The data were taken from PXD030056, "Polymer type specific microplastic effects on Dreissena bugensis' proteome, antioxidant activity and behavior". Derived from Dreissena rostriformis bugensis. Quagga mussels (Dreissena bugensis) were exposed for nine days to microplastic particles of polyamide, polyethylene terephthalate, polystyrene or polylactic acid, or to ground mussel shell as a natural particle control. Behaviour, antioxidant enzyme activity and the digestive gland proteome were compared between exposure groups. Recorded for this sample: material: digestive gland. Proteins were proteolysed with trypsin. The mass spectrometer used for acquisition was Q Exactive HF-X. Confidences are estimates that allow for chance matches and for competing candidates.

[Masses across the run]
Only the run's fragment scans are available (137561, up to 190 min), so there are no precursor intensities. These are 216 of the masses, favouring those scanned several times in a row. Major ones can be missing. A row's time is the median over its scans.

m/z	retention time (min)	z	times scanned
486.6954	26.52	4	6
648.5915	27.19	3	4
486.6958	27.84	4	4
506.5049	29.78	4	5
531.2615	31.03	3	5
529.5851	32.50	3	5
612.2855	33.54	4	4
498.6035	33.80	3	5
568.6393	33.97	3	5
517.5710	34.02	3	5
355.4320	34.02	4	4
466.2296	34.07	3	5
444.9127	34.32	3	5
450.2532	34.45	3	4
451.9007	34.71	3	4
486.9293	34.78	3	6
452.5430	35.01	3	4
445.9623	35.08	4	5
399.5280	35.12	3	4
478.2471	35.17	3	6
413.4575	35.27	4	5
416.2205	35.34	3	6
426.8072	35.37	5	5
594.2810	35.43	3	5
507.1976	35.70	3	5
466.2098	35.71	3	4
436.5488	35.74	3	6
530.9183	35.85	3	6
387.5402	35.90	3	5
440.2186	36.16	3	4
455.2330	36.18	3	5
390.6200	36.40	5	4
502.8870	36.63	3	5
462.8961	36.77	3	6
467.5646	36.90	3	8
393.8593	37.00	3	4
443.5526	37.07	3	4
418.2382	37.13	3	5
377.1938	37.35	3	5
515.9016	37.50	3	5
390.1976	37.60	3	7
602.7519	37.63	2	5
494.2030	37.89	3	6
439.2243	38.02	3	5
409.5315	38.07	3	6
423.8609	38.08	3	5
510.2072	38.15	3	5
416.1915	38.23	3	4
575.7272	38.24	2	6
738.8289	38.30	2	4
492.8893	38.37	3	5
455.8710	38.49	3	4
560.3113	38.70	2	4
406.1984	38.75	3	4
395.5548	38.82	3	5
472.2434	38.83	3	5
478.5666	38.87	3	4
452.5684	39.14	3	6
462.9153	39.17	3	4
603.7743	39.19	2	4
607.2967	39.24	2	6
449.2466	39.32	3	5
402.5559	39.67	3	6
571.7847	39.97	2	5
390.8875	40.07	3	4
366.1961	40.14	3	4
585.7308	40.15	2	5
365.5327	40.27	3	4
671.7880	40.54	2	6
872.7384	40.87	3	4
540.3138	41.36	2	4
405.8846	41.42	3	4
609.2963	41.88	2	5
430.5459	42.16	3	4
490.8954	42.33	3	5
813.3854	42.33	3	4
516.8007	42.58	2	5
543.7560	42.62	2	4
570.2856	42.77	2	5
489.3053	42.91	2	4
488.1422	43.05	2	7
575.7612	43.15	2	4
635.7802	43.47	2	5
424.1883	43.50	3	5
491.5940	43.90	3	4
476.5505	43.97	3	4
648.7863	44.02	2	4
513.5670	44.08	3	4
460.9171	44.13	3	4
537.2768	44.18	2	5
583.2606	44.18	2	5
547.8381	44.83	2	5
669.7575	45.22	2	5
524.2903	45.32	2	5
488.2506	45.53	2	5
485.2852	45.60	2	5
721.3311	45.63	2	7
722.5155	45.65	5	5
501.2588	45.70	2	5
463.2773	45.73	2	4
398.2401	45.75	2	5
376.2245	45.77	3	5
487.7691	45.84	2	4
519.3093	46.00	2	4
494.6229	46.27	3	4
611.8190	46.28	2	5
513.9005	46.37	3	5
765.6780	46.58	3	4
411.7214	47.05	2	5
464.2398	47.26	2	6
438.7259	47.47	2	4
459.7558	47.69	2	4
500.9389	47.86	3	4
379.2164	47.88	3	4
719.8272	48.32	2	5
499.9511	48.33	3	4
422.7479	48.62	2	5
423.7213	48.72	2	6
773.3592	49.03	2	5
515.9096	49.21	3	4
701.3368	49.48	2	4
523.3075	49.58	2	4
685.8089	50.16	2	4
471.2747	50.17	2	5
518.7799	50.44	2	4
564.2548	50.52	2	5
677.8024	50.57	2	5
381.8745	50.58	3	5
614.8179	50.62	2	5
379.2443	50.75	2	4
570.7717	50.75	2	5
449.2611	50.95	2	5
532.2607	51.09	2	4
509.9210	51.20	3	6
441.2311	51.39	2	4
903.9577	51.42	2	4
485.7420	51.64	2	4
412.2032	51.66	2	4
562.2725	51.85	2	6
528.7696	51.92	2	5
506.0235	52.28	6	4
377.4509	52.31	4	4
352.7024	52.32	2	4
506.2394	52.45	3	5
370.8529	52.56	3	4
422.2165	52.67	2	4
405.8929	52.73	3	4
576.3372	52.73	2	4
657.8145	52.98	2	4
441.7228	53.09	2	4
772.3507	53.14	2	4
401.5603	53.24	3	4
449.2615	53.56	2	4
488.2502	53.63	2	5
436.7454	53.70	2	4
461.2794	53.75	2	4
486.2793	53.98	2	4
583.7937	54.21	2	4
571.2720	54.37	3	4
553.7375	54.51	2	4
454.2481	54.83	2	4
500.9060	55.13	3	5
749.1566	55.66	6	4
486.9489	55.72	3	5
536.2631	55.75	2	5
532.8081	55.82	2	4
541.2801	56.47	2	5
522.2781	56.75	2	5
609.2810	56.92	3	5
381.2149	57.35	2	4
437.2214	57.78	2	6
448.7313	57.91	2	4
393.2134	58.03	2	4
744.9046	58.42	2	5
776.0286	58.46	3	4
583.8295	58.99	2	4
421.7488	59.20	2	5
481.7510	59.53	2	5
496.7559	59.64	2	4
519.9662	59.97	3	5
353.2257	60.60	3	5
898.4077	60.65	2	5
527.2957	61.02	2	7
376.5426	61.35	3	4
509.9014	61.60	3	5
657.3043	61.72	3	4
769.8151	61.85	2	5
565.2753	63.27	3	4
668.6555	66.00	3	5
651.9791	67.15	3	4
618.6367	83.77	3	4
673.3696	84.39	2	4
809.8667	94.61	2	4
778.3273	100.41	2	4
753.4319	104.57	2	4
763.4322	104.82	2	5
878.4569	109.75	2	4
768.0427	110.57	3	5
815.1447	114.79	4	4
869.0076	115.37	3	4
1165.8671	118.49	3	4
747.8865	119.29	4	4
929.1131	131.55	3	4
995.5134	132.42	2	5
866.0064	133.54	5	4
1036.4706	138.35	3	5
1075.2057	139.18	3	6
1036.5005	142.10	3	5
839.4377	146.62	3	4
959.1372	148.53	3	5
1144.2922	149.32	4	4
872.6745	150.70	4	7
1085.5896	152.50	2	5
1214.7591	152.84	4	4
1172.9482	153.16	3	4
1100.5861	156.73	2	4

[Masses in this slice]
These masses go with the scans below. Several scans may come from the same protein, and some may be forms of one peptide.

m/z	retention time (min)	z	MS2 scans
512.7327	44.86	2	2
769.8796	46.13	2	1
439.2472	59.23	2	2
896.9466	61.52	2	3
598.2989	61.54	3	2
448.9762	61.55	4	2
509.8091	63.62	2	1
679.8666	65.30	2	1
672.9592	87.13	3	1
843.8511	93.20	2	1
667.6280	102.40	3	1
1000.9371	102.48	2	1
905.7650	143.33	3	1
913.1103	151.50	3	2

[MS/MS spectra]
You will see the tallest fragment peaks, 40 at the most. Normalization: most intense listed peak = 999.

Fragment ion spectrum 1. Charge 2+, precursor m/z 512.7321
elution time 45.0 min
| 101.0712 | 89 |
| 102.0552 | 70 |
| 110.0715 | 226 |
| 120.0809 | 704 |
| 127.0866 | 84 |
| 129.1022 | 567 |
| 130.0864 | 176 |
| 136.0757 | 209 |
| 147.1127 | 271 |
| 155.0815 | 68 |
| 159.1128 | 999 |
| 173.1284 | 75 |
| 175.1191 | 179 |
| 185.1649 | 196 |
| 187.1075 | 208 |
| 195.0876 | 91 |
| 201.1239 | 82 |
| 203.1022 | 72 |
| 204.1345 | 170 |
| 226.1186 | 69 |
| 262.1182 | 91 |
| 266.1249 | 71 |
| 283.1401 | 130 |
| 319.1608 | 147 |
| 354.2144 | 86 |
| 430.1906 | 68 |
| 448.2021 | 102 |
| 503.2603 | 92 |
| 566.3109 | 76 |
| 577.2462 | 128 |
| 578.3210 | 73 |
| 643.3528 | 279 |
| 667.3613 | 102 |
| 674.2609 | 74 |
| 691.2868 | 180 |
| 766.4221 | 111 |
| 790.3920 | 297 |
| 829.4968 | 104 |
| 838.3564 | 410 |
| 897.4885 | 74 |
Match: SVFNEEDGK, 0.99
Peak labels:
| 101.0712 | 89 | unknown
| 102.0552 | 70 | Imm-E
| 110.0715 | 226 | unknown
| 120.0809 | 704 | Imm-F
| 127.0866 | 84 | unknown
| 129.1022 | 567 | y(1)-H2O
| 130.0864 | 176 | y(1)-NH3
| 136.0757 | 209 | unknown
| 147.1127 | 271 | y(1)
| 155.0815 | 68 | unknown
| 159.1128 | 999 | a(2)
| 173.1284 | 75 | unknown
| 175.1191 | 179 | unknown
| 185.1649 | 196 | unknown
| 187.1075 | 208 | b(2)
| 195.0876 | 91 | unknown
| 201.1239 | 82 | unknown
| 203.1022 | 72 | unknown
| 204.1345 | 170 | y(2)
| 226.1186 | 69 | unknown
| 262.1182 | 91 | internal FN
| 266.1249 | 71 | unknown
| 283.1401 | 130 | unknown
| 319.1608 | 147 | y(3)
| 354.2144 | 86 | unknown
| 430.1906 | 68 | y(4)-H2O
| 448.2021 | 102 | y(4)
| 503.2603 | 92 | unknown
| 566.3109 | 76 | unknown
| 577.2462 | 128 | y(5)
| 578.3210 | 73 | unknown
| 643.3528 | 279 | unknown
| 667.3613 | 102 | unknown
| 674.2609 | 74 | y(6)-NH3
| 691.2868 | 180 | y(6)
| 766.4221 | 111 | unknown
| 790.3920 | 297 | unknown
| 829.4968 | 104 | unknown
| 838.3564 | 410 | y(7)
| 897.4885 | 74 | unknown

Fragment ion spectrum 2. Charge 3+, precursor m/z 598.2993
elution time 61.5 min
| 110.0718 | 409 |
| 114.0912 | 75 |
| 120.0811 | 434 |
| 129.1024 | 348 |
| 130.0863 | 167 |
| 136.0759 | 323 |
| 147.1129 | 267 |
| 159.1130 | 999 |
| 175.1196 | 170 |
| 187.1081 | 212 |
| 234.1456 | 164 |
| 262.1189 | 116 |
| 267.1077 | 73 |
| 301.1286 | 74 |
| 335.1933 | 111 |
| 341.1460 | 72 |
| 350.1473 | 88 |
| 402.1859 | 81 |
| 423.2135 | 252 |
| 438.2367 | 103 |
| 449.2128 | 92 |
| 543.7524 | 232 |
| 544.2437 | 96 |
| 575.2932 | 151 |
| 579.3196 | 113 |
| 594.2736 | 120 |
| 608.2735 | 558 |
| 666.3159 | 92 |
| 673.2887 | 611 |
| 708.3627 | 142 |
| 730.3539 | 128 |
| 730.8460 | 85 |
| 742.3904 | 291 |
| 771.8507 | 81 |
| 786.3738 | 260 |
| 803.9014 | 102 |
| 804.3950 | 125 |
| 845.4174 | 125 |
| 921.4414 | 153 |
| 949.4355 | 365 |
Match: SVFNEEDGKLVHYQK, 0.85; else other, 0.15
Peak labels:
| 110.0718 | 409 | Imm-H
| 114.0912 | 75 | unknown
| 120.0811 | 434 | Imm-F
| 129.1024 | 348 | y(1)-H2O
| 130.0863 | 167 | y(1)-NH3
| 136.0759 | 323 | Imm-Y
| 147.1129 | 267 | y(1)
| 159.1130 | 999 | a(2)
| 175.1196 | 170 | unknown
| 187.1081 | 212 | b(2)
| 234.1456 | 164 | unknown
| 262.1189 | 116 | unknown
| 267.1077 | 73 | unknown
| 301.1286 | 74 | unknown
| 335.1933 | 111 | unknown
| 341.1460 | 72 | unknown
| 350.1473 | 88 | unknown
| 402.1859 | 81 | unknown
| 423.2135 | 252 | unknown
| 438.2367 | 103 | y(3)
| 449.2128 | 92 | unknown
| 543.7524 | 232 | unknown
| 544.2437 | 96 | unknown
| 575.2932 | 151 | y(4)
| 579.3196 | 113 | unknown
| 594.2736 | 120 | unknown
| 608.2735 | 558 | unknown
| 666.3159 | 92 | unknown
| 673.2887 | 611 | unknown
| 708.3627 | 142 | unknown
| 730.3539 | 128 | y(12)++
| 730.8460 | 85 | unknown
| 742.3904 | 291 | unknown
| 771.8507 | 81 | unknown
| 786.3738 | 260 | unknown
| 803.9014 | 102 | y(13)++
| 804.3950 | 125 | unknown
| 845.4174 | 125 | unknown
| 921.4414 | 153 | unknown
| 949.4355 | 365 | unknown

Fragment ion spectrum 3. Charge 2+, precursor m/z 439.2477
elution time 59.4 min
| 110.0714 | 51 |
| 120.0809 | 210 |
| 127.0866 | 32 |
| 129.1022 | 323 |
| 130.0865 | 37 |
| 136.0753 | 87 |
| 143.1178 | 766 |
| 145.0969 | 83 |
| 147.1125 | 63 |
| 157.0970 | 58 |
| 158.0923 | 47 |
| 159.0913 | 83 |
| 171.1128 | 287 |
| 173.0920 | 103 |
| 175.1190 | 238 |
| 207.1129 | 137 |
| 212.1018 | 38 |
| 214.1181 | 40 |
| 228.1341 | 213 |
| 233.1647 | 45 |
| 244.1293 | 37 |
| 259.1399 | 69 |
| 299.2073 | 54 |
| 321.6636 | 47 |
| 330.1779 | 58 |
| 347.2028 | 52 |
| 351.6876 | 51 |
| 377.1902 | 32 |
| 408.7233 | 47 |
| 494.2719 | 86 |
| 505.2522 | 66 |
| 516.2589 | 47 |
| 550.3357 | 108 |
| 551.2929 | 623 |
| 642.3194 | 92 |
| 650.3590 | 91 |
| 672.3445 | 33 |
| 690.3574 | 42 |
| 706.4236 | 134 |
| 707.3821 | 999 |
Match: AVGVGFATR, 0.99
Peak labels:
| 110.0714 | 51 | unknown
| 120.0809 | 210 | Imm-F
| 127.0866 | 32 | unknown
| 129.1022 | 323 | internal VG-CO
| 130.0865 | 37 | unknown
| 136.0753 | 87 | unknown
| 143.1178 | 766 | a(2)
| 145.0969 | 83 | internal AT-CO
| 147.1125 | 63 | unknown
| 157.0970 | 58 | internal VG
| 158.0923 | 47 | y(1)-NH3
| 159.0913 | 83 | unknown
| 171.1128 | 287 | b(2)
| 173.0920 | 103 | internal AT
| 175.1190 | 238 | y(1)
| 207.1129 | 137 | unknown
| 212.1018 | 38 | unknown
| 214.1181 | 40 | internal GVG
| 228.1341 | 213 | b(3)
| 233.1647 | 45 | unknown
| 244.1293 | 37 | unknown
| 259.1399 | 69 | y(2)-NH3
| 299.2073 | 54 | unknown
| 321.6636 | 47 | unknown
| 330.1779 | 58 | y(3)-NH3
| 347.2028 | 52 | y(3)
| 351.6876 | 51 | unknown
| 377.1902 | 32 | unknown
| 408.7233 | 47 | unknown
| 494.2719 | 86 | y(4)
| 505.2522 | 66 | unknown
| 516.2589 | 47 | unknown
| 550.3357 | 108 | unknown
| 551.2929 | 623 | y(5)
| 642.3194 | 92 | unknown
| 650.3590 | 91 | y(6)
| 672.3445 | 33 | unknown
| 690.3574 | 42 | y(7)-NH3
| 706.4236 | 134 | unknown
| 707.3821 | 999 | y(7)

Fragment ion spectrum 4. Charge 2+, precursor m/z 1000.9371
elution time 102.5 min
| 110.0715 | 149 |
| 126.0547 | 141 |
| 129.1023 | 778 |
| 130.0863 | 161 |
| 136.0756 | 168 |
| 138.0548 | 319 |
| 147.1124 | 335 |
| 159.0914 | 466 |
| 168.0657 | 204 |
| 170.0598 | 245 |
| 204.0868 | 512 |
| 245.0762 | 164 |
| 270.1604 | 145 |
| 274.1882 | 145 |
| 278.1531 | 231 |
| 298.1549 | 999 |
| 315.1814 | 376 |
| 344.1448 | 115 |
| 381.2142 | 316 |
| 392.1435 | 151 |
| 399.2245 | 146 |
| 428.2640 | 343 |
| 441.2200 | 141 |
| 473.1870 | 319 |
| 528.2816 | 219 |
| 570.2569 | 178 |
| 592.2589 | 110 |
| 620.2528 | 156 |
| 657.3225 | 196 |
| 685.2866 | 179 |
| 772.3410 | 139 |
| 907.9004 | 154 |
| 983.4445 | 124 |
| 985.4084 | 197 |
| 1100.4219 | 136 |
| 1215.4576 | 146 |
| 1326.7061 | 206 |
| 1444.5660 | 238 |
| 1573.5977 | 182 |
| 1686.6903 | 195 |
Match: WKLETQDDNWDEYMK, 0.99
Peak labels:
| 110.0715 | 149 | unknown
| 126.0547 | 141 | unknown
| 129.1023 | 778 | y(1)-H2O
| 130.0863 | 161 | y(1)-NH3
| 136.0756 | 168 | Imm-Y
| 138.0548 | 319 | unknown
| 147.1124 | 335 | y(1)
| 159.0914 | 466 | Imm-W
| 168.0657 | 204 | unknown
| 170.0598 | 245 | unknown
| 204.0868 | 512 | unknown
| 245.0762 | 164 | internal DE
| 270.1604 | 145 | unknown
| 274.1882 | 145 | unknown
| 278.1531 | 231 | y(2)
| 298.1549 | 999 | b(2)-NH3
| 315.1814 | 376 | b(2)
| 344.1448 | 115 | unknown
| 381.2142 | 316 | unknown
| 392.1435 | 151 | unknown
| 399.2245 | 146 | unknown
| 428.2640 | 343 | b(3)
| 441.2200 | 141 | y(3)
| 473.1870 | 319 | unknown
| 528.2816 | 219 | unknown
| 570.2569 | 178 | y(4)
| 592.2589 | 110 | unknown
| 620.2528 | 156 | unknown
| 657.3225 | 196 | unknown
| 685.2866 | 179 | y(5)
| 772.3410 | 139 | unknown
| 907.9004 | 154 | y(14)++
| 983.4445 | 124 | unknown
| 985.4084 | 197 | y(7)
| 1100.4219 | 136 | y(8)
| 1215.4576 | 146 | y(9)
| 1326.7061 | 206 | unknown
| 1444.5660 | 238 | y(11)
| 1573.5977 | 182 | y(12)
| 1686.6903 | 195 | y(13)

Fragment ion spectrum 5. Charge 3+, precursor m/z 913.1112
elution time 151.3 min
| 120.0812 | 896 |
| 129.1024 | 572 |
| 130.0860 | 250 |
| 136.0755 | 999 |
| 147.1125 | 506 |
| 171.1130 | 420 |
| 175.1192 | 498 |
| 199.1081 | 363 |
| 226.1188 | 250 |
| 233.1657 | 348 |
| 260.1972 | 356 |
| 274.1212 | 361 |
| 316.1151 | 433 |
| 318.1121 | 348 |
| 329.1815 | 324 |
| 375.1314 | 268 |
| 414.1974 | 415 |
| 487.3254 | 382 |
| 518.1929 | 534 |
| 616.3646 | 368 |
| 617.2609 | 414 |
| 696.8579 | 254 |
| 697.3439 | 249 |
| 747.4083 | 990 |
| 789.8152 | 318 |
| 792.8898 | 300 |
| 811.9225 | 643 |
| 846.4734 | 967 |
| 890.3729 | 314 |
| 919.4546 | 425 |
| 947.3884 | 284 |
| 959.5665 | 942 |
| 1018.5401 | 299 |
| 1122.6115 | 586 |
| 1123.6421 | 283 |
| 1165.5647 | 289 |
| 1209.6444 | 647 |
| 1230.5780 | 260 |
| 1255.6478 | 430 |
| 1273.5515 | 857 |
Match: none found

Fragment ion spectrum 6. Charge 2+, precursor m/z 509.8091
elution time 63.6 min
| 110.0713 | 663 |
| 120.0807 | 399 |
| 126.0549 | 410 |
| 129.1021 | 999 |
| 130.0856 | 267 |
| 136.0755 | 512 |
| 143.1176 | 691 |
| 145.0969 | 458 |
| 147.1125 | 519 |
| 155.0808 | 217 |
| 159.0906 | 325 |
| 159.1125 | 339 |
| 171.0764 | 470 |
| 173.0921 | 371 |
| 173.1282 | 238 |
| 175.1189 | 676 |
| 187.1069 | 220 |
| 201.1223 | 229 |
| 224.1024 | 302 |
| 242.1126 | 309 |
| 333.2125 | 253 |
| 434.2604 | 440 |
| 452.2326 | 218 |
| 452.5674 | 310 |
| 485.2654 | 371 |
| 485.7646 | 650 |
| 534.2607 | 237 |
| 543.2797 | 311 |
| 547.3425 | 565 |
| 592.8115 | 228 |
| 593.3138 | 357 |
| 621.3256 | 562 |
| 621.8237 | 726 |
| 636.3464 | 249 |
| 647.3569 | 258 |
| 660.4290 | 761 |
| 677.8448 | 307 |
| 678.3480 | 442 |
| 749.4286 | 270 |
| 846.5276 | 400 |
Match: ATSVIITSVK, 0.99
Peak labels:
| 110.0713 | 663 | unknown
| 120.0807 | 399 | unknown
| 126.0549 | 410 | unknown
| 129.1021 | 999 | y(1)-H2O
| 130.0856 | 267 | y(1)-NH3
| 136.0755 | 512 | unknown
| 143.1176 | 691 | unknown
| 145.0969 | 458 | a(2)
| 147.1125 | 519 | y(1)
| 155.0808 | 217 | b(2)-H2O
| 159.0906 | 325 | unknown
| 159.1125 | 339 | unknown
| 171.0764 | 470 | unknown
| 173.0921 | 371 | b(2)
| 173.1282 | 238 | unknown
| 175.1189 | 676 | unknown
| 187.1069 | 220 | unknown
| 201.1223 | 229 | unknown
| 224.1024 | 302 | unknown
| 242.1126 | 309 | b(3)-H2O
| 333.2125 | 253 | y(3)
| 434.2604 | 440 | y(4)
| 452.2326 | 218 | unknown
| 452.5674 | 310 | unknown
| 485.2654 | 371 | unknown
| 485.7646 | 650 | unknown
| 534.2607 | 237 | unknown
| 543.2797 | 311 | unknown
| 547.3425 | 565 | y(5)
| 592.8115 | 228 | unknown
| 593.3138 | 357 | unknown
| 621.3256 | 562 | unknown
| 621.8237 | 726 | unknown
| 636.3464 | 249 | unknown
| 647.3569 | 258 | unknown
| 660.4290 | 761 | y(6)
| 677.8448 | 307 | unknown
| 678.3480 | 442 | unknown
| 749.4286 | 270 | unknown
| 846.5276 | 400 | y(8)

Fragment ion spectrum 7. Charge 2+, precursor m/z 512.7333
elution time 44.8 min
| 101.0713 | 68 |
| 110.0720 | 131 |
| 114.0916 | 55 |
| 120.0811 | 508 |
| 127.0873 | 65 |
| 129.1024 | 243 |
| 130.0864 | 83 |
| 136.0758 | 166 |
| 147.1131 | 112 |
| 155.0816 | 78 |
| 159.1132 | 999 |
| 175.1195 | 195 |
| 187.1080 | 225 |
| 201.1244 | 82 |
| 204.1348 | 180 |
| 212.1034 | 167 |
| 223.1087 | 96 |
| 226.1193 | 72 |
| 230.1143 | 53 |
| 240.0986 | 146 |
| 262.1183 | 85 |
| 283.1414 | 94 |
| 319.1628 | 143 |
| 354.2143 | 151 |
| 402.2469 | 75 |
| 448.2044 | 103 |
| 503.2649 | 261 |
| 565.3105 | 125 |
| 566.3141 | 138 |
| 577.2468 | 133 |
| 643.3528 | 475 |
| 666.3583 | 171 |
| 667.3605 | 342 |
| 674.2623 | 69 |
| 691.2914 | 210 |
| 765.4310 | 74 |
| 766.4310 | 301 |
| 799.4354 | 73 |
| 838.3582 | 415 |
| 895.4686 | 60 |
The same precursor as scan 1 and at about the same time. The peaks in common include that scan's b(2), y(1), y(2), y(3), y(4), y(5), y(6) and y(7).
Match: SVFNEEDGK, 0.99
Peak labels:
| 101.0713 | 68 | unknown
| 110.0720 | 131 | unknown
| 114.0916 | 55 | unknown
| 120.0811 | 508 | Imm-F
| 127.0873 | 65 | unknown
| 129.1024 | 243 | y(1)-H2O
| 130.0864 | 83 | y(1)-NH3
| 136.0758 | 166 | unknown
| 147.1131 | 112 | y(1)
| 155.0816 | 78 | unknown
| 159.1132 | 999 | a(2)
| 175.1195 | 195 | unknown
| 187.1080 | 225 | b(2)
| 201.1244 | 82 | unknown
| 204.1348 | 180 | y(2)
| 212.1034 | 167 | unknown
| 223.1087 | 96 | unknown
| 226.1193 | 72 | unknown
| 230.1143 | 53 | unknown
| 240.0986 | 146 | unknown
| 262.1183 | 85 | internal FN
| 283.1414 | 94 | unknown
| 319.1628 | 143 | y(3)
| 354.2143 | 151 | unknown
| 402.2469 | 75 | unknown
| 448.2044 | 103 | y(4)
| 503.2649 | 261 | unknown
| 565.3105 | 125 | unknown
| 566.3141 | 138 | unknown
| 577.2468 | 133 | y(5)
| 643.3528 | 475 | unknown
| 666.3583 | 171 | unknown
| 667.3605 | 342 | unknown
| 674.2623 | 69 | y(6)-NH3
| 691.2914 | 210 | y(6)
| 765.4310 | 74 | unknown
| 766.4310 | 301 | unknown
| 799.4354 | 73 | unknown
| 838.3582 | 415 | y(7)
| 895.4686 | 60 | unknown

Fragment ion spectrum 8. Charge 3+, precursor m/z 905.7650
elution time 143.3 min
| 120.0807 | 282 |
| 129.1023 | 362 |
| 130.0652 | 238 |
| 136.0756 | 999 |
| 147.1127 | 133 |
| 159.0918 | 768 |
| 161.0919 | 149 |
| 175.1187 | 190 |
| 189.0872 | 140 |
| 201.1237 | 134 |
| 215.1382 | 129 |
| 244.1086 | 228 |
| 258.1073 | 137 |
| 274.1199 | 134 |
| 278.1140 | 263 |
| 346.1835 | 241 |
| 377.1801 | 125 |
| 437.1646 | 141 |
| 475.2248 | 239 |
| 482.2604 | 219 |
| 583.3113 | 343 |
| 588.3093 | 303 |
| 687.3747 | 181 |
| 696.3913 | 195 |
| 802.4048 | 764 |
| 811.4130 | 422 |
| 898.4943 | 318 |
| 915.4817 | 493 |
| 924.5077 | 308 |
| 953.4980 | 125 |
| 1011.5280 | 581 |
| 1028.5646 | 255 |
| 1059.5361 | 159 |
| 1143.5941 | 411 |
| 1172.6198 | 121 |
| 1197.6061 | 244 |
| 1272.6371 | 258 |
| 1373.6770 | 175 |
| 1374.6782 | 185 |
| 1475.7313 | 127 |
Match: TSSWEEIKQNGEDWTLN[Deamidated]ITSTFK, 0.90
Peak labels:
| 120.0807 | 282 | Imm-F
| 129.1023 | 362 | y(1)-H2O
| 130.0652 | 238 | unknown
| 136.0756 | 999 | unknown
| 147.1127 | 133 | y(1)
| 159.0918 | 768 | Imm-W
| 161.0919 | 149 | a(2)
| 175.1187 | 190 | unknown
| 189.0872 | 140 | b(2)
| 201.1237 | 134 | unknown
| 215.1382 | 129 | unknown
| 244.1086 | 228 | unknown
| 258.1073 | 137 | b(3)-H2O
| 274.1199 | 134 | unknown
| 278.1140 | 263 | unknown
| 346.1835 | 241 | unknown
| 377.1801 | 125 | unknown
| 437.1646 | 141 | unknown
| 475.2248 | 239 | unknown
| 482.2604 | 219 | y(4)
| 583.3113 | 343 | y(5)
| 588.3093 | 303 | unknown
| 687.3747 | 181 | unknown
| 696.3913 | 195 | y(6)
| 802.4048 | 764 | unknown
| 811.4130 | 422 | y(7)
| 898.4943 | 318 | unknown
| 915.4817 | 493 | unknown
| 924.5077 | 308 | y(8)
| 953.4980 | 125 | unknown
| 1011.5280 | 581 | unknown
| 1028.5646 | 255 | unknown
| 1059.5361 | 159 | unknown
| 1143.5941 | 411 | unknown
| 1172.6198 | 121 | unknown
| 1197.6061 | 244 | unknown
| 1272.6371 | 258 | unknown
| 1373.6770 | 175 | unknown
| 1374.6782 | 185 | unknown
| 1475.7313 | 127 | unknown

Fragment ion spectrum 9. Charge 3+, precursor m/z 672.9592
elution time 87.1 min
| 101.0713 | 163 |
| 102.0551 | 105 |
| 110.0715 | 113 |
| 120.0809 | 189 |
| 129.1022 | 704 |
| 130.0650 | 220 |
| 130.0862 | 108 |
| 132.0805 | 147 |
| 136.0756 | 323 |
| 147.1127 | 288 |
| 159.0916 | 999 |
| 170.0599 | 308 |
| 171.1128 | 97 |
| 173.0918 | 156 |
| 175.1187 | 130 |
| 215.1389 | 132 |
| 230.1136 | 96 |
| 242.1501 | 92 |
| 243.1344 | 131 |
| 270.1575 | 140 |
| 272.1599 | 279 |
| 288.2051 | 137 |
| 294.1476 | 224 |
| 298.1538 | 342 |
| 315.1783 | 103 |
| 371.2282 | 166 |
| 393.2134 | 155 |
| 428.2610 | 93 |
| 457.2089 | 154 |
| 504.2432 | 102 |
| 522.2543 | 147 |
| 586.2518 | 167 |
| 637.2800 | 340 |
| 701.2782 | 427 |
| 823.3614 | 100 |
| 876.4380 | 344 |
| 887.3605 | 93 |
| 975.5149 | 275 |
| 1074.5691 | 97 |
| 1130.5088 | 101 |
Against scan 4, this peptide measures about 16.00 Da heavier. Recurring here: that scan's b(2), b(3) and y(1). Moved by the same mass: that scan's y(2) to 294.15, y(3) to 457.21, y(4) to 586.25, y(5) to 701.28.
Match: WKLETQDDNWDEYM[Oxidation]K, 0.99
Peak labels:
| 101.0713 | 163 | Imm-Q
| 102.0551 | 105 | Imm-E
| 110.0715 | 113 | unknown
| 120.0809 | 189 | unknown
| 129.1022 | 704 | y(1)-H2O
| 130.0650 | 220 | unknown
| 130.0862 | 108 | y(1)-NH3
| 132.0805 | 147 | unknown
| 136.0756 | 323 | Imm-Y
| 147.1127 | 288 | y(1)
| 159.0916 | 999 | Imm-W
| 170.0599 | 308 | unknown
| 171.1128 | 97 | unknown
| 173.0918 | 156 | unknown
| 175.1187 | 130 | unknown
| 215.1389 | 132 | internal LE-CO
| 230.1136 | 96 | internal TQ
| 242.1501 | 92 | unknown
| 243.1344 | 131 | internal LE
| 270.1575 | 140 | unknown
| 272.1599 | 279 | unknown
| 288.2051 | 137 | unknown
| 294.1476 | 224 | y(2)
| 298.1538 | 342 | b(2)-NH3
| 315.1783 | 103 | b(2)
| 371.2282 | 166 | internal KLE
| 393.2134 | 155 | y(3)-CH4SO
| 428.2610 | 93 | b(3)
| 457.2089 | 154 | y(3)
| 504.2432 | 102 | unknown
| 522.2543 | 147 | y(4)-CH4SO
| 586.2518 | 167 | y(4)
| 637.2800 | 340 | y(5)-CH4SO
| 701.2782 | 427 | y(5)
| 823.3614 | 100 | y(6)-CH4SO
| 876.4380 | 344 | unknown
| 887.3605 | 93 | y(6)
| 975.5149 | 275 | unknown
| 1074.5691 | 97 | unknown
| 1130.5088 | 101 | b(9)

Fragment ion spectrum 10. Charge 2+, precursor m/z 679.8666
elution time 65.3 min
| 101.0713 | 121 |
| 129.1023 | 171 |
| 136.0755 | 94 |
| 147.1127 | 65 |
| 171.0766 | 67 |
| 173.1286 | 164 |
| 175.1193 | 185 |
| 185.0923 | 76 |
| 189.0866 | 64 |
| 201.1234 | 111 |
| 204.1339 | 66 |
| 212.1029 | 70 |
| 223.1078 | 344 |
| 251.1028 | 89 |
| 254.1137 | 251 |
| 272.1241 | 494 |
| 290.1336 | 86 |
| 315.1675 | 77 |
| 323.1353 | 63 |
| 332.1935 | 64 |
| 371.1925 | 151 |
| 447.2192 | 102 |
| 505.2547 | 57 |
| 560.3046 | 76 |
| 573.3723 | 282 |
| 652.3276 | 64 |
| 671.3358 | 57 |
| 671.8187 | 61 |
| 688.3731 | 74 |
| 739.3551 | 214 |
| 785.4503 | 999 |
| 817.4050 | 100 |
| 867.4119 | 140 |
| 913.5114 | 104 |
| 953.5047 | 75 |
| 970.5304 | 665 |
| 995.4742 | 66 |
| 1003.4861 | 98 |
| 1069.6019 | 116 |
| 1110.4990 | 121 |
Match: STTVGQPDSVVIR, 0.99
Peak labels:
| 101.0713 | 121 | Imm-Q
| 129.1023 | 171 | unknown
| 136.0755 | 94 | unknown
| 147.1127 | 65 | unknown
| 171.0766 | 67 | b(2)-H2O
| 173.1286 | 164 | internal TV-CO
| 175.1193 | 185 | y(1)
| 185.0923 | 76 | unknown
| 189.0866 | 64 | b(2)
| 201.1234 | 111 | internal TV
| 204.1339 | 66 | unknown
| 212.1029 | 70 | unknown
| 223.1078 | 344 | unknown
| 251.1028 | 89 | unknown
| 254.1137 | 251 | unknown
| 272.1241 | 494 | b(3)-H2O
| 290.1336 | 86 | b(3)
| 315.1675 | 77 | unknown
| 323.1353 | 63 | unknown
| 332.1935 | 64 | unknown
| 371.1925 | 151 | b(4)-H2O
| 447.2192 | 102 | unknown
| 505.2547 | 57 | unknown
| 560.3046 | 76 | unknown
| 573.3723 | 282 | y(5)
| 652.3276 | 64 | unknown
| 671.3358 | 57 | b(7)
| 671.8187 | 61 | unknown
| 688.3731 | 74 | unknown
| 739.3551 | 214 | unknown
| 785.4503 | 999 | y(7)
| 817.4050 | 100 | unknown
| 867.4119 | 140 | unknown
| 913.5114 | 104 | y(8)
| 953.5047 | 75 | y(9)-NH3
| 970.5304 | 665 | y(9)
| 995.4742 | 66 | unknown
| 1003.4861 | 98 | unknown
| 1069.6019 | 116 | y(10)
| 1110.4990 | 121 | unknown
Probable co-eluting peptide: SYDQQSFQMAR (2+, m/z 680.80): b(2) = 251.10, y(4) = 505.25, y(5) = 652.33, y(6) = 739.36, y(7) = 867.41, y(8) = 995.47, y(9) = 1110.50

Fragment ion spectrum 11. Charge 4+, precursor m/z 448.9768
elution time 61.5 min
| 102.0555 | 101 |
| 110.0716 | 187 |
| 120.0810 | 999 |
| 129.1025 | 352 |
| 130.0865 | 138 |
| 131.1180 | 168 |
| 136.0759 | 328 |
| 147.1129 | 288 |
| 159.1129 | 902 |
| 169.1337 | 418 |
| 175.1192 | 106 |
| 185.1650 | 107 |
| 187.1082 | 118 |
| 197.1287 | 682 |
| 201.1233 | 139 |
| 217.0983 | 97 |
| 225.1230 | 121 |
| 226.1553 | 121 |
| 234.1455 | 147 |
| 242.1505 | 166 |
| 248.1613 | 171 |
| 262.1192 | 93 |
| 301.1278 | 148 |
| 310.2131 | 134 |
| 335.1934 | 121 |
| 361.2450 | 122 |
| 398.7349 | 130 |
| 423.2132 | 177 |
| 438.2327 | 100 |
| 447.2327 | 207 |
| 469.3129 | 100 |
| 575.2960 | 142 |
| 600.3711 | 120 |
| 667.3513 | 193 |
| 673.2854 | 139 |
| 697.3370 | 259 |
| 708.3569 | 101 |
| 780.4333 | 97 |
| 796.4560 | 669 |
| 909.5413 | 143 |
Same neutral mass as scan 2, at another charge and at about the same time. Shared peaks include scan 2's b(2), y(1), y(3) and y(4).
Match: SVFNEEDGKLVHYQK, 0.85; else other, 0.15
Peak labels:
| 102.0555 | 101 | Imm-E
| 110.0716 | 187 | Imm-H
| 120.0810 | 999 | Imm-F
| 129.1025 | 352 | y(1)-H2O
| 130.0865 | 138 | y(1)-NH3
| 131.1180 | 168 | unknown
| 136.0759 | 328 | Imm-Y
| 147.1129 | 288 | y(1)
| 159.1129 | 902 | a(2)
| 169.1337 | 418 | unknown
| 175.1192 | 106 | unknown
| 185.1650 | 107 | unknown
| 187.1082 | 118 | b(2)
| 197.1287 | 682 | unknown
| 201.1233 | 139 | unknown
| 217.0983 | 97 | unknown
| 225.1230 | 121 | unknown
| 226.1553 | 121 | unknown
| 234.1455 | 147 | unknown
| 242.1505 | 166 | unknown
| 248.1613 | 171 | unknown
| 262.1192 | 93 | unknown
| 301.1278 | 148 | unknown
| 310.2131 | 134 | unknown
| 335.1934 | 121 | unknown
| 361.2450 | 122 | unknown
| 398.7349 | 130 | unknown
| 423.2132 | 177 | unknown
| 438.2327 | 100 | y(3)
| 447.2327 | 207 | unknown
| 469.3129 | 100 | unknown
| 575.2960 | 142 | y(4)
| 600.3711 | 120 | unknown
| 667.3513 | 193 | unknown
| 673.2854 | 139 | unknown
| 697.3370 | 259 | unknown
| 708.3569 | 101 | unknown
| 780.4333 | 97 | unknown
| 796.4560 | 669 | unknown
| 909.5413 | 143 | unknown

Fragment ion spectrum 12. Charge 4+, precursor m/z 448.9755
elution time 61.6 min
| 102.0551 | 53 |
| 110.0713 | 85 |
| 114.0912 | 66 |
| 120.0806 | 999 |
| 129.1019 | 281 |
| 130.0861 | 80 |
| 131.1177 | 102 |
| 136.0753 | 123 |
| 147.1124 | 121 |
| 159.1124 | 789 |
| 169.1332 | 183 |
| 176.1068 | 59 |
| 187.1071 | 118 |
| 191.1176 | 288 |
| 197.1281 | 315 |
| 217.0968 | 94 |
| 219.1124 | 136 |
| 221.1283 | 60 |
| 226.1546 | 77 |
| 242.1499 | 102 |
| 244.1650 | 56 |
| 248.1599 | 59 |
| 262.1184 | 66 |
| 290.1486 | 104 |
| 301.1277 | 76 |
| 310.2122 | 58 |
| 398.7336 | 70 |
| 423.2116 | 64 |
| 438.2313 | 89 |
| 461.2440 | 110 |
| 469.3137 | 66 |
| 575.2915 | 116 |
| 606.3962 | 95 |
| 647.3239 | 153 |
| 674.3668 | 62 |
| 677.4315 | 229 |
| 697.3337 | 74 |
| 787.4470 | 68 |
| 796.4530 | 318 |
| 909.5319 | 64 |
The same neutral mass as scan 2, at another charge and at about the same time. Recurring here: scan 2's b(2), y(1), y(3) and y(4).
Match: SVFNEEDGKLVHYQK, 0.90
Peak labels:
| 102.0551 | 53 | Imm-E
| 110.0713 | 85 | Imm-H
| 114.0912 | 66 | unknown
| 120.0806 | 999 | Imm-F
| 129.1019 | 281 | y(1)-H2O
| 130.0861 | 80 | y(1)-NH3
| 131.1177 | 102 | unknown
| 136.0753 | 123 | Imm-Y
| 147.1124 | 121 | y(1)
| 159.1124 | 789 | a(2)
| 169.1332 | 183 | unknown
| 176.1068 | 59 | unknown
| 187.1071 | 118 | b(2)
| 191.1176 | 288 | unknown
| 197.1281 | 315 | unknown
| 217.0968 | 94 | unknown
| 219.1124 | 136 | unknown
| 221.1283 | 60 | unknown
| 226.1546 | 77 | unknown
| 242.1499 | 102 | unknown
| 244.1650 | 56 | unknown
| 248.1599 | 59 | unknown
| 262.1184 | 66 | internal FN
| 290.1486 | 104 | unknown
| 301.1277 | 76 | internal HY
| 310.2122 | 58 | unknown
| 398.7336 | 70 | unknown
| 423.2116 | 64 | unknown
| 438.2313 | 89 | y(3)
| 461.2440 | 110 | unknown
| 469.3137 | 66 | unknown
| 575.2915 | 116 | y(4)
| 606.3962 | 95 | unknown
| 647.3239 | 153 | unknown
| 674.3668 | 62 | y(5)
| 677.4315 | 229 | unknown
| 697.3337 | 74 | unknown
| 787.4470 | 68 | y(6)
| 796.4530 | 318 | unknown
| 909.5319 | 64 | unknown

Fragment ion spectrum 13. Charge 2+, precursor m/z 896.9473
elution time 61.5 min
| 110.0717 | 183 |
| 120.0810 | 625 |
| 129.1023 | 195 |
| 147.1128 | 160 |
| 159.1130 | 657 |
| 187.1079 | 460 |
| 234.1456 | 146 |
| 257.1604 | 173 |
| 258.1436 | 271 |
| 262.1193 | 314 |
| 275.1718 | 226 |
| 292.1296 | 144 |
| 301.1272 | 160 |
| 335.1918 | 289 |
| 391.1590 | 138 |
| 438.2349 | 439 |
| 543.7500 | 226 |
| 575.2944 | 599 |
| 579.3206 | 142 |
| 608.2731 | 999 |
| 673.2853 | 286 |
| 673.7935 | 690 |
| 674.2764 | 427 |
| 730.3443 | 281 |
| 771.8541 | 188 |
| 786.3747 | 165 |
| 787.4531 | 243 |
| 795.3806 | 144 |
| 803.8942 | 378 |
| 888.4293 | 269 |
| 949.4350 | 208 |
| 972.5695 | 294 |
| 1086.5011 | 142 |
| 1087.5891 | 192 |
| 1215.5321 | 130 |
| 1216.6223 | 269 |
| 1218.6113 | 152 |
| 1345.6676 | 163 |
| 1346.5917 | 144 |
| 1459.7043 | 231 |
Same neutral mass as scan 11, at another charge and at about the same time. Shared peaks include scan 11's b(2), y(1), y(3) and y(4).
Match: SVFNEEDGKLVHYQK, 0.99
Peak labels:
| 110.0717 | 183 | Imm-H
| 120.0810 | 625 | Imm-F
| 129.1023 | 195 | y(1)-H2O
| 147.1128 | 160 | y(1)
| 159.1130 | 657 | a(2)
| 187.1079 | 460 | b(2)
| 234.1456 | 146 | unknown
| 257.1604 | 173 | y(2)-H2O
| 258.1436 | 271 | y(2)-NH3
| 262.1193 | 314 | internal FN
| 275.1718 | 226 | y(2)
| 292.1296 | 144 | internal YQ
| 301.1272 | 160 | internal HY
| 335.1918 | 289 | unknown
| 391.1590 | 138 | internal FNE
| 438.2349 | 439 | y(3)
| 543.7500 | 226 | unknown
| 575.2944 | 599 | y(4)
| 579.3206 | 142 | unknown
| 608.2731 | 999 | unknown
| 673.2853 | 286 | unknown
| 673.7935 | 690 | unknown
| 674.2764 | 427 | unknown
| 730.3443 | 281 | unknown
| 771.8541 | 188 | unknown
| 786.3747 | 165 | unknown
| 787.4531 | 243 | y(6)
| 795.3806 | 144 | y(13)-NH3++
| 803.8942 | 378 | y(13)++
| 888.4293 | 269 | precursor-NH3++
| 949.4350 | 208 | unknown
| 972.5695 | 294 | y(8)
| 1086.5011 | 142 | unknown
| 1087.5891 | 192 | y(9)
| 1215.5321 | 130 | unknown
| 1216.6223 | 269 | y(10)
| 1218.6113 | 152 | b(11)
| 1345.6676 | 163 | y(11)
| 1346.5917 | 144 | unknown
| 1459.7043 | 231 | y(12)

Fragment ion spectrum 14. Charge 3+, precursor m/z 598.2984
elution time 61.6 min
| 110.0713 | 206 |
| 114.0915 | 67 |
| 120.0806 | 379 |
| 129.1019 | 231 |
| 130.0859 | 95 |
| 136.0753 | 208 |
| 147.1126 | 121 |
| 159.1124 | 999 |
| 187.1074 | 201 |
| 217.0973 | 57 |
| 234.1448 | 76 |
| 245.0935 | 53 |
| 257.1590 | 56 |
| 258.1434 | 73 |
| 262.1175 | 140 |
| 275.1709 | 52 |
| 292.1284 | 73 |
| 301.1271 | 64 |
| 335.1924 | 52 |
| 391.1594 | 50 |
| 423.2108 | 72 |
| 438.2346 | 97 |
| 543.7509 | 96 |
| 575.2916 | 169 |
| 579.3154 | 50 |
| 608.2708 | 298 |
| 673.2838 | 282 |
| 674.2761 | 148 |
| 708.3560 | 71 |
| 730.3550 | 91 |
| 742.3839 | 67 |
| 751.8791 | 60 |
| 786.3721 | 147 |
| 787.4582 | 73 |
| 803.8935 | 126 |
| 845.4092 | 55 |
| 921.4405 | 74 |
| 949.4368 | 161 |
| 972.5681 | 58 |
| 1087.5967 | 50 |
Same neutral mass as scan 12, in a different charge state and at about the same time. Shared peaks include scan 12's b(2), y(1), y(3) and y(4).
Match: SVFNEEDGKLVHYQK, 0.99
Peak labels:
| 110.0713 | 206 | Imm-H
| 114.0915 | 67 | unknown
| 120.0806 | 379 | Imm-F
| 129.1019 | 231 | y(1)-H2O
| 130.0859 | 95 | y(1)-NH3
| 136.0753 | 208 | Imm-Y
| 147.1126 | 121 | y(1)
| 159.1124 | 999 | a(2)
| 187.1074 | 201 | b(2)
| 217.0973 | 57 | unknown
| 234.1448 | 76 | unknown
| 245.0935 | 53 | unknown
| 257.1590 | 56 | y(2)-H2O
| 258.1434 | 73 | y(2)-NH3
| 262.1175 | 140 | internal FN
| 275.1709 | 52 | y(2)
| 292.1284 | 73 | internal YQ
| 301.1271 | 64 | internal HY
| 335.1924 | 52 | unknown
| 391.1594 | 50 | internal FNE
| 423.2108 | 72 | unknown
| 438.2346 | 97 | y(3)
| 543.7509 | 96 | unknown
| 575.2916 | 169 | y(4)
| 579.3154 | 50 | unknown
| 608.2708 | 298 | unknown
| 673.2838 | 282 | unknown
| 674.2761 | 148 | unknown
| 708.3560 | 71 | unknown
| 730.3550 | 91 | y(12)++
| 742.3839 | 67 | unknown
| 751.8791 | 60 | unknown
| 786.3721 | 147 | unknown
| 787.4582 | 73 | unknown
| 803.8935 | 126 | y(13)++
| 845.4092 | 55 | unknown
| 921.4405 | 74 | unknown
| 949.4368 | 161 | unknown
| 972.5681 | 58 | y(8)
| 1087.5967 | 50 | y(9)

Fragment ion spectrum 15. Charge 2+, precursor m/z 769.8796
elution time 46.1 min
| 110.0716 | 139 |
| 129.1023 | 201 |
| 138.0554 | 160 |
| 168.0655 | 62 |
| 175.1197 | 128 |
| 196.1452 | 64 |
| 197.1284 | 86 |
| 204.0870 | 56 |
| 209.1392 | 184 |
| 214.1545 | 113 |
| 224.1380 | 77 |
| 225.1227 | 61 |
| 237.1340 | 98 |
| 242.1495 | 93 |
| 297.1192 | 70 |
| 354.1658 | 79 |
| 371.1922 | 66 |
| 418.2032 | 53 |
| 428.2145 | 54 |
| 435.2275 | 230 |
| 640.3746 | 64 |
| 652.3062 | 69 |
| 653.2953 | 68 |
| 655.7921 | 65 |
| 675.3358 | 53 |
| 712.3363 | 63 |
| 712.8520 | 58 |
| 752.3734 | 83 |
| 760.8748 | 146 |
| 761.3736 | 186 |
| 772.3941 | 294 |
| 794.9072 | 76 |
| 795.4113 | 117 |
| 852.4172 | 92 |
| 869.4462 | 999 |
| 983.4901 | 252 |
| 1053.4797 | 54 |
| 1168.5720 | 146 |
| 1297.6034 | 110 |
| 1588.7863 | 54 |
Match: QLEGQNPPGTVNER, 0.99
Peak labels:
| 110.0716 | 139 | unknown
| 129.1023 | 201 | unknown
| 138.0554 | 160 | unknown
| 168.0655 | 62 | unknown
| 175.1197 | 128 | y(1)
| 196.1452 | 64 | unknown
| 197.1284 | 86 | unknown
| 204.0870 | 56 | unknown
| 209.1392 | 184 | unknown
| 214.1545 | 113 | a(2)
| 224.1380 | 77 | b(2)-H2O
| 225.1227 | 61 | b(2)-NH3
| 237.1340 | 98 | unknown
| 242.1495 | 93 | b(2)
| 297.1192 | 70 | unknown
| 354.1658 | 79 | b(3)-NH3
| 371.1922 | 66 | b(3)
| 418.2032 | 53 | y(3)
| 428.2145 | 54 | b(4)
| 435.2275 | 230 | y(8)++
| 640.3746 | 64 | unknown
| 652.3062 | 69 | b(6)-H2O
| 653.2953 | 68 | b(6)-NH3
| 655.7921 | 65 | unknown
| 675.3358 | 53 | y(6)
| 712.3363 | 63 | unknown
| 712.8520 | 58 | unknown
| 752.3734 | 83 | unknown
| 760.8748 | 146 | precursor-H2O++
| 761.3736 | 186 | precursor-NH3++
| 772.3941 | 294 | y(7)
| 794.9072 | 76 | unknown
| 795.4113 | 117 | unknown
| 852.4172 | 92 | y(8)-NH3
| 869.4462 | 999 | y(8)
| 983.4901 | 252 | y(9)
| 1053.4797 | 54 | unknown
| 1168.5720 | 146 | y(11)
| 1297.6034 | 110 | y(12)
| 1588.7863 | 54 | unknown

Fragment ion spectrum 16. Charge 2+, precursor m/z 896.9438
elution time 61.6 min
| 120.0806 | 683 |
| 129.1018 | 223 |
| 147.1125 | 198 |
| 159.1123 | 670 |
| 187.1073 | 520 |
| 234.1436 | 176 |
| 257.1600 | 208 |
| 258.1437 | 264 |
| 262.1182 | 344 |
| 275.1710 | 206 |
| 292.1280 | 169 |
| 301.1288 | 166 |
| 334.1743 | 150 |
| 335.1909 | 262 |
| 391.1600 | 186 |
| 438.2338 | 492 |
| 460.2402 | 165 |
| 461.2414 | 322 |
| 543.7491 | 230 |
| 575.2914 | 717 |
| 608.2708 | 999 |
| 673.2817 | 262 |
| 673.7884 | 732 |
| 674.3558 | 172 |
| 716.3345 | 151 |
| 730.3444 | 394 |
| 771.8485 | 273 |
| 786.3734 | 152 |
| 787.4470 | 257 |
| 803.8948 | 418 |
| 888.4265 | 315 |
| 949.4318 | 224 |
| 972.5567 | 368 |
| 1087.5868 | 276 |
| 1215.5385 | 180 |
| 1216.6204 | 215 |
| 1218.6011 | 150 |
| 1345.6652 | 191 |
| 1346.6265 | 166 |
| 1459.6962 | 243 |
The same neutral mass as scan 12, in a different charge state and at about the same time. Recurring here: scan 12's b(2), y(1), y(3), y(4), y(5) and y(6).
Match: SVFNEEDGKLVHYQK, 0.99
Peak labels:
| 120.0806 | 683 | Imm-F
| 129.1018 | 223 | y(1)-H2O
| 147.1125 | 198 | y(1)
| 159.1123 | 670 | a(2)
| 187.1073 | 520 | b(2)
| 234.1436 | 176 | unknown
| 257.1600 | 208 | y(2)-H2O
| 258.1437 | 264 | y(2)-NH3
| 262.1182 | 344 | internal FN
| 275.1710 | 206 | y(2)
| 292.1280 | 169 | internal YQ
| 301.1288 | 166 | internal HY
| 334.1743 | 150 | b(3)
| 335.1909 | 262 | unknown
| 391.1600 | 186 | internal FNE
| 438.2338 | 492 | y(3)
| 460.2402 | 165 | unknown
| 461.2414 | 322 | unknown
| 543.7491 | 230 | unknown
| 575.2914 | 717 | y(4)
| 608.2708 | 999 | unknown
| 673.2817 | 262 | unknown
| 673.7884 | 732 | unknown
| 674.3558 | 172 | y(5)
| 716.3345 | 151 | unknown
| 730.3444 | 394 | unknown
| 771.8485 | 273 | unknown
| 786.3734 | 152 | unknown
| 787.4470 | 257 | y(6)
| 803.8948 | 418 | y(13)++
| 888.4265 | 315 | precursor-NH3++
| 949.4318 | 224 | unknown
| 972.5567 | 368 | y(8)
| 1087.5868 | 276 | y(9)
| 1215.5385 | 180 | unknown
| 1216.6204 | 215 | y(10)
| 1218.6011 | 150 | b(11)
| 1345.6652 | 191 | y(11)
| 1346.6265 | 166 | unknown
| 1459.6962 | 243 | y(12)

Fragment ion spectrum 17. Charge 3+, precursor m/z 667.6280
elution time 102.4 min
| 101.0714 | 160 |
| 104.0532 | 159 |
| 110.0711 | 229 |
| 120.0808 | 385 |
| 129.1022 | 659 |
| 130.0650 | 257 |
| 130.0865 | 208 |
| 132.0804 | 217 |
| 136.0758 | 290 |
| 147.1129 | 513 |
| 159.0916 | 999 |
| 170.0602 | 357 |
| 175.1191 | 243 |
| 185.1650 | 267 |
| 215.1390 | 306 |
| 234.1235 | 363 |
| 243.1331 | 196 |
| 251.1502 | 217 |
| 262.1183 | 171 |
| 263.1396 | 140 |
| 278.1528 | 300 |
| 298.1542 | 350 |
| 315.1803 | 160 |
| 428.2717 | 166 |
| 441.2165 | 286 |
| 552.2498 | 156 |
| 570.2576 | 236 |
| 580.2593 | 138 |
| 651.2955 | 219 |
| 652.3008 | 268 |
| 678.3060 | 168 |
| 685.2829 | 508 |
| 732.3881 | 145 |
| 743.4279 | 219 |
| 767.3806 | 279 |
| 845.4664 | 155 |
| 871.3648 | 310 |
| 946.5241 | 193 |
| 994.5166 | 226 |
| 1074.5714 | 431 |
The same neutral mass as scan 4, at another charge and at about the same time. Recurring here: that scan's b(2), y(1), y(2), y(3), y(4) and y(5).
Match: WKLETQDDNWDEYMK, 0.99
Peak labels:
| 101.0714 | 160 | Imm-Q
| 104.0532 | 159 | Imm-M
| 110.0711 | 229 | unknown
| 120.0808 | 385 | unknown
| 129.1022 | 659 | y(1)-H2O
| 130.0650 | 257 | unknown
| 130.0865 | 208 | y(1)-NH3
| 132.0804 | 217 | unknown
| 136.0758 | 290 | Imm-Y
| 147.1129 | 513 | y(1)
| 159.0916 | 999 | Imm-W
| 170.0602 | 357 | unknown
| 175.1191 | 243 | unknown
| 185.1650 | 267 | unknown
| 215.1390 | 306 | internal LE-CO
| 234.1235 | 363 | unknown
| 243.1331 | 196 | internal LE
| 251.1502 | 217 | unknown
| 262.1183 | 171 | unknown
| 263.1396 | 140 | unknown
| 278.1528 | 300 | y(2)
| 298.1542 | 350 | b(2)-NH3
| 315.1803 | 160 | b(2)
| 428.2717 | 166 | unknown
| 441.2165 | 286 | y(3)
| 552.2498 | 156 | y(4)-H2O
| 570.2576 | 236 | y(4)
| 580.2593 | 138 | unknown
| 651.2955 | 219 | unknown
| 652.3008 | 268 | unknown
| 678.3060 | 168 | unknown
| 685.2829 | 508 | y(5)
| 732.3881 | 145 | unknown
| 743.4279 | 219 | unknown
| 767.3806 | 279 | unknown
| 845.4664 | 155 | unknown
| 871.3648 | 310 | y(6)
| 946.5241 | 193 | unknown
| 994.5166 | 226 | unknown
| 1074.5714 | 431 | unknown

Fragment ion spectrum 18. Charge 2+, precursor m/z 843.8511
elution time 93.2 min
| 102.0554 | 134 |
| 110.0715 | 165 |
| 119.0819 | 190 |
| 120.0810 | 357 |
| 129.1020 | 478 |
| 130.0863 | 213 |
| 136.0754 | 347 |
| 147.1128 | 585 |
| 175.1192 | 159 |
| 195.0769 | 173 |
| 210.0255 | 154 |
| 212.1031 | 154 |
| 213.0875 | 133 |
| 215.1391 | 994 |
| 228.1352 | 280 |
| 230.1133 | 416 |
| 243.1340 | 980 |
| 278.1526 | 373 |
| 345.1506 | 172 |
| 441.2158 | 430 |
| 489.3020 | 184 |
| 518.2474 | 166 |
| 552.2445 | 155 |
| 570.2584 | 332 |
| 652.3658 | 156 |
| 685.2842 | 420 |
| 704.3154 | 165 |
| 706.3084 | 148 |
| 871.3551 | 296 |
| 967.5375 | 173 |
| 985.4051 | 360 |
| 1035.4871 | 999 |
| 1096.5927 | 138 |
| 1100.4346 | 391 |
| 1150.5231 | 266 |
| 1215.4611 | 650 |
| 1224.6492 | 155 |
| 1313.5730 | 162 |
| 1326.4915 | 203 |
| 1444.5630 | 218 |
Compared with scan 4, the neutral mass is about 314.17 Da lighter. Shared peaks include that scan's y(2), y(3), y(4), y(5), y(7), y(8), y(9) and y(11).
Match: LETQDDNWDEYMK, 0.99
Peak labels:
| 102.0554 | 134 | Imm-E
| 110.0715 | 165 | unknown
| 119.0819 | 190 | unknown
| 120.0810 | 357 | unknown
| 129.1020 | 478 | y(1)-H2O
| 130.0863 | 213 | y(1)-NH3
| 136.0754 | 347 | Imm-Y
| 147.1128 | 585 | y(1)
| 175.1192 | 159 | unknown
| 195.0769 | 173 | unknown
| 210.0255 | 154 | unknown
| 212.1031 | 154 | internal TQ-H2O
| 213.0875 | 133 | unknown
| 215.1391 | 994 | a(2)
| 228.1352 | 280 | unknown
| 230.1133 | 416 | internal TQ
| 243.1340 | 980 | b(2)
| 278.1526 | 373 | y(2)
| 345.1506 | 172 | unknown
| 441.2158 | 430 | y(3)
| 489.3020 | 184 | unknown
| 518.2474 | 166 | unknown
| 552.2445 | 155 | y(4)-H2O
| 570.2584 | 332 | y(4)
| 652.3658 | 156 | unknown
| 685.2842 | 420 | y(5)
| 704.3154 | 165 | unknown
| 706.3084 | 148 | unknown
| 871.3551 | 296 | unknown
| 967.5375 | 173 | unknown
| 985.4051 | 360 | y(7)
| 1035.4871 | 999 | unknown
| 1096.5927 | 138 | unknown
| 1100.4346 | 391 | y(8)
| 1150.5231 | 266 | unknown
| 1215.4611 | 650 | y(9)
| 1224.6492 | 155 | unknown
| 1313.5730 | 162 | unknown
| 1326.4915 | 203 | y(10)-NH3
| 1444.5630 | 218 | y(11)

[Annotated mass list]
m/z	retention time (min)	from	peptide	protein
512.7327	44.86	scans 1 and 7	SVFNEEDGK	Lipocalin/cytosolic fatty-acid binding domain-containing protein (A0A9D4IFI8)
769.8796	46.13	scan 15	QLEGQNPPGTVNER	Poly [ADP-ribose] polymerase (A0A9D4N2N4)
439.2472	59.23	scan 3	AVGVGFATR	Lipocalin/cytosolic fatty-acid binding domain-containing protein (A0A9D4IFI8)
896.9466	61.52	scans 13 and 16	SVFNEEDGKLVHYQK	Lipocalin/cytosolic fatty-acid binding domain-containing protein (A0A9D4IFI8)
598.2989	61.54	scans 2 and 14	SVFNEEDGKLVHYQK	Lipocalin/cytosolic fatty-acid binding domain-containing protein (A0A9D4IFI8)
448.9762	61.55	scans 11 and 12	SVFNEEDGKLVHYQK	Lipocalin/cytosolic fatty-acid binding domain-containing protein (A0A9D4IFI8)
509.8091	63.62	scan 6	ATSVIITSVK	Poly [ADP-ribose] polymerase (A0A9D4N2N4)
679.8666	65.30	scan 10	STTVGQPDSVVIR	Lipocalin/cytosolic fatty-acid binding domain-containing protein (A0A9D4IFI8)
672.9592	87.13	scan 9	WKLETQDDNWDEYM[Oxidation]K	Lipocalin/cytosolic fatty-acid binding domain-containing protein (A0A9D4IFI8)
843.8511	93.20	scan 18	LETQDDNWDEYMK	Lipocalin/cytosolic fatty-acid binding domain-containing protein (A0A9D4IFI8)
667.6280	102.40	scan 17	WKLETQDDNWDEYMK	Lipocalin/cytosolic fatty-acid binding domain-containing protein (A0A9D4IFI8)
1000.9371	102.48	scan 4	WKLETQDDNWDEYMK	Lipocalin/cytosolic fatty-acid binding domain-containing protein (A0A9D4IFI8)
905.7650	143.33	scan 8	TSSWEEIKQNGEDWTLN[Deamidated]ITSTFK	Lipocalin/cytosolic fatty-acid binding domain-containing protein (A0A9D4IFI8)
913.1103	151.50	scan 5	unassigned	-

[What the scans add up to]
- Scans 1, 2, 3, 4, 7, 8, 9, 10, 11, 12, 13, 14, 16, 17 and 18: 7 peptides of Lipocalin/cytosolic fatty-acid binding domain-containing protein (DPMN_171383, A0A9D4IFI8, Dreissena polymorpha). These scans cover residues 8-31, 37-59 and 83-110 of its 129 residues.
- Scans 6 and 15: 2 peptides of Poly [ADP-ribose] polymerase (DPMN_010776, A0A9D4N2N4, Dreissena polymorpha). These scans cover residues 769-778 and 1536-1549 of its 1673 residues.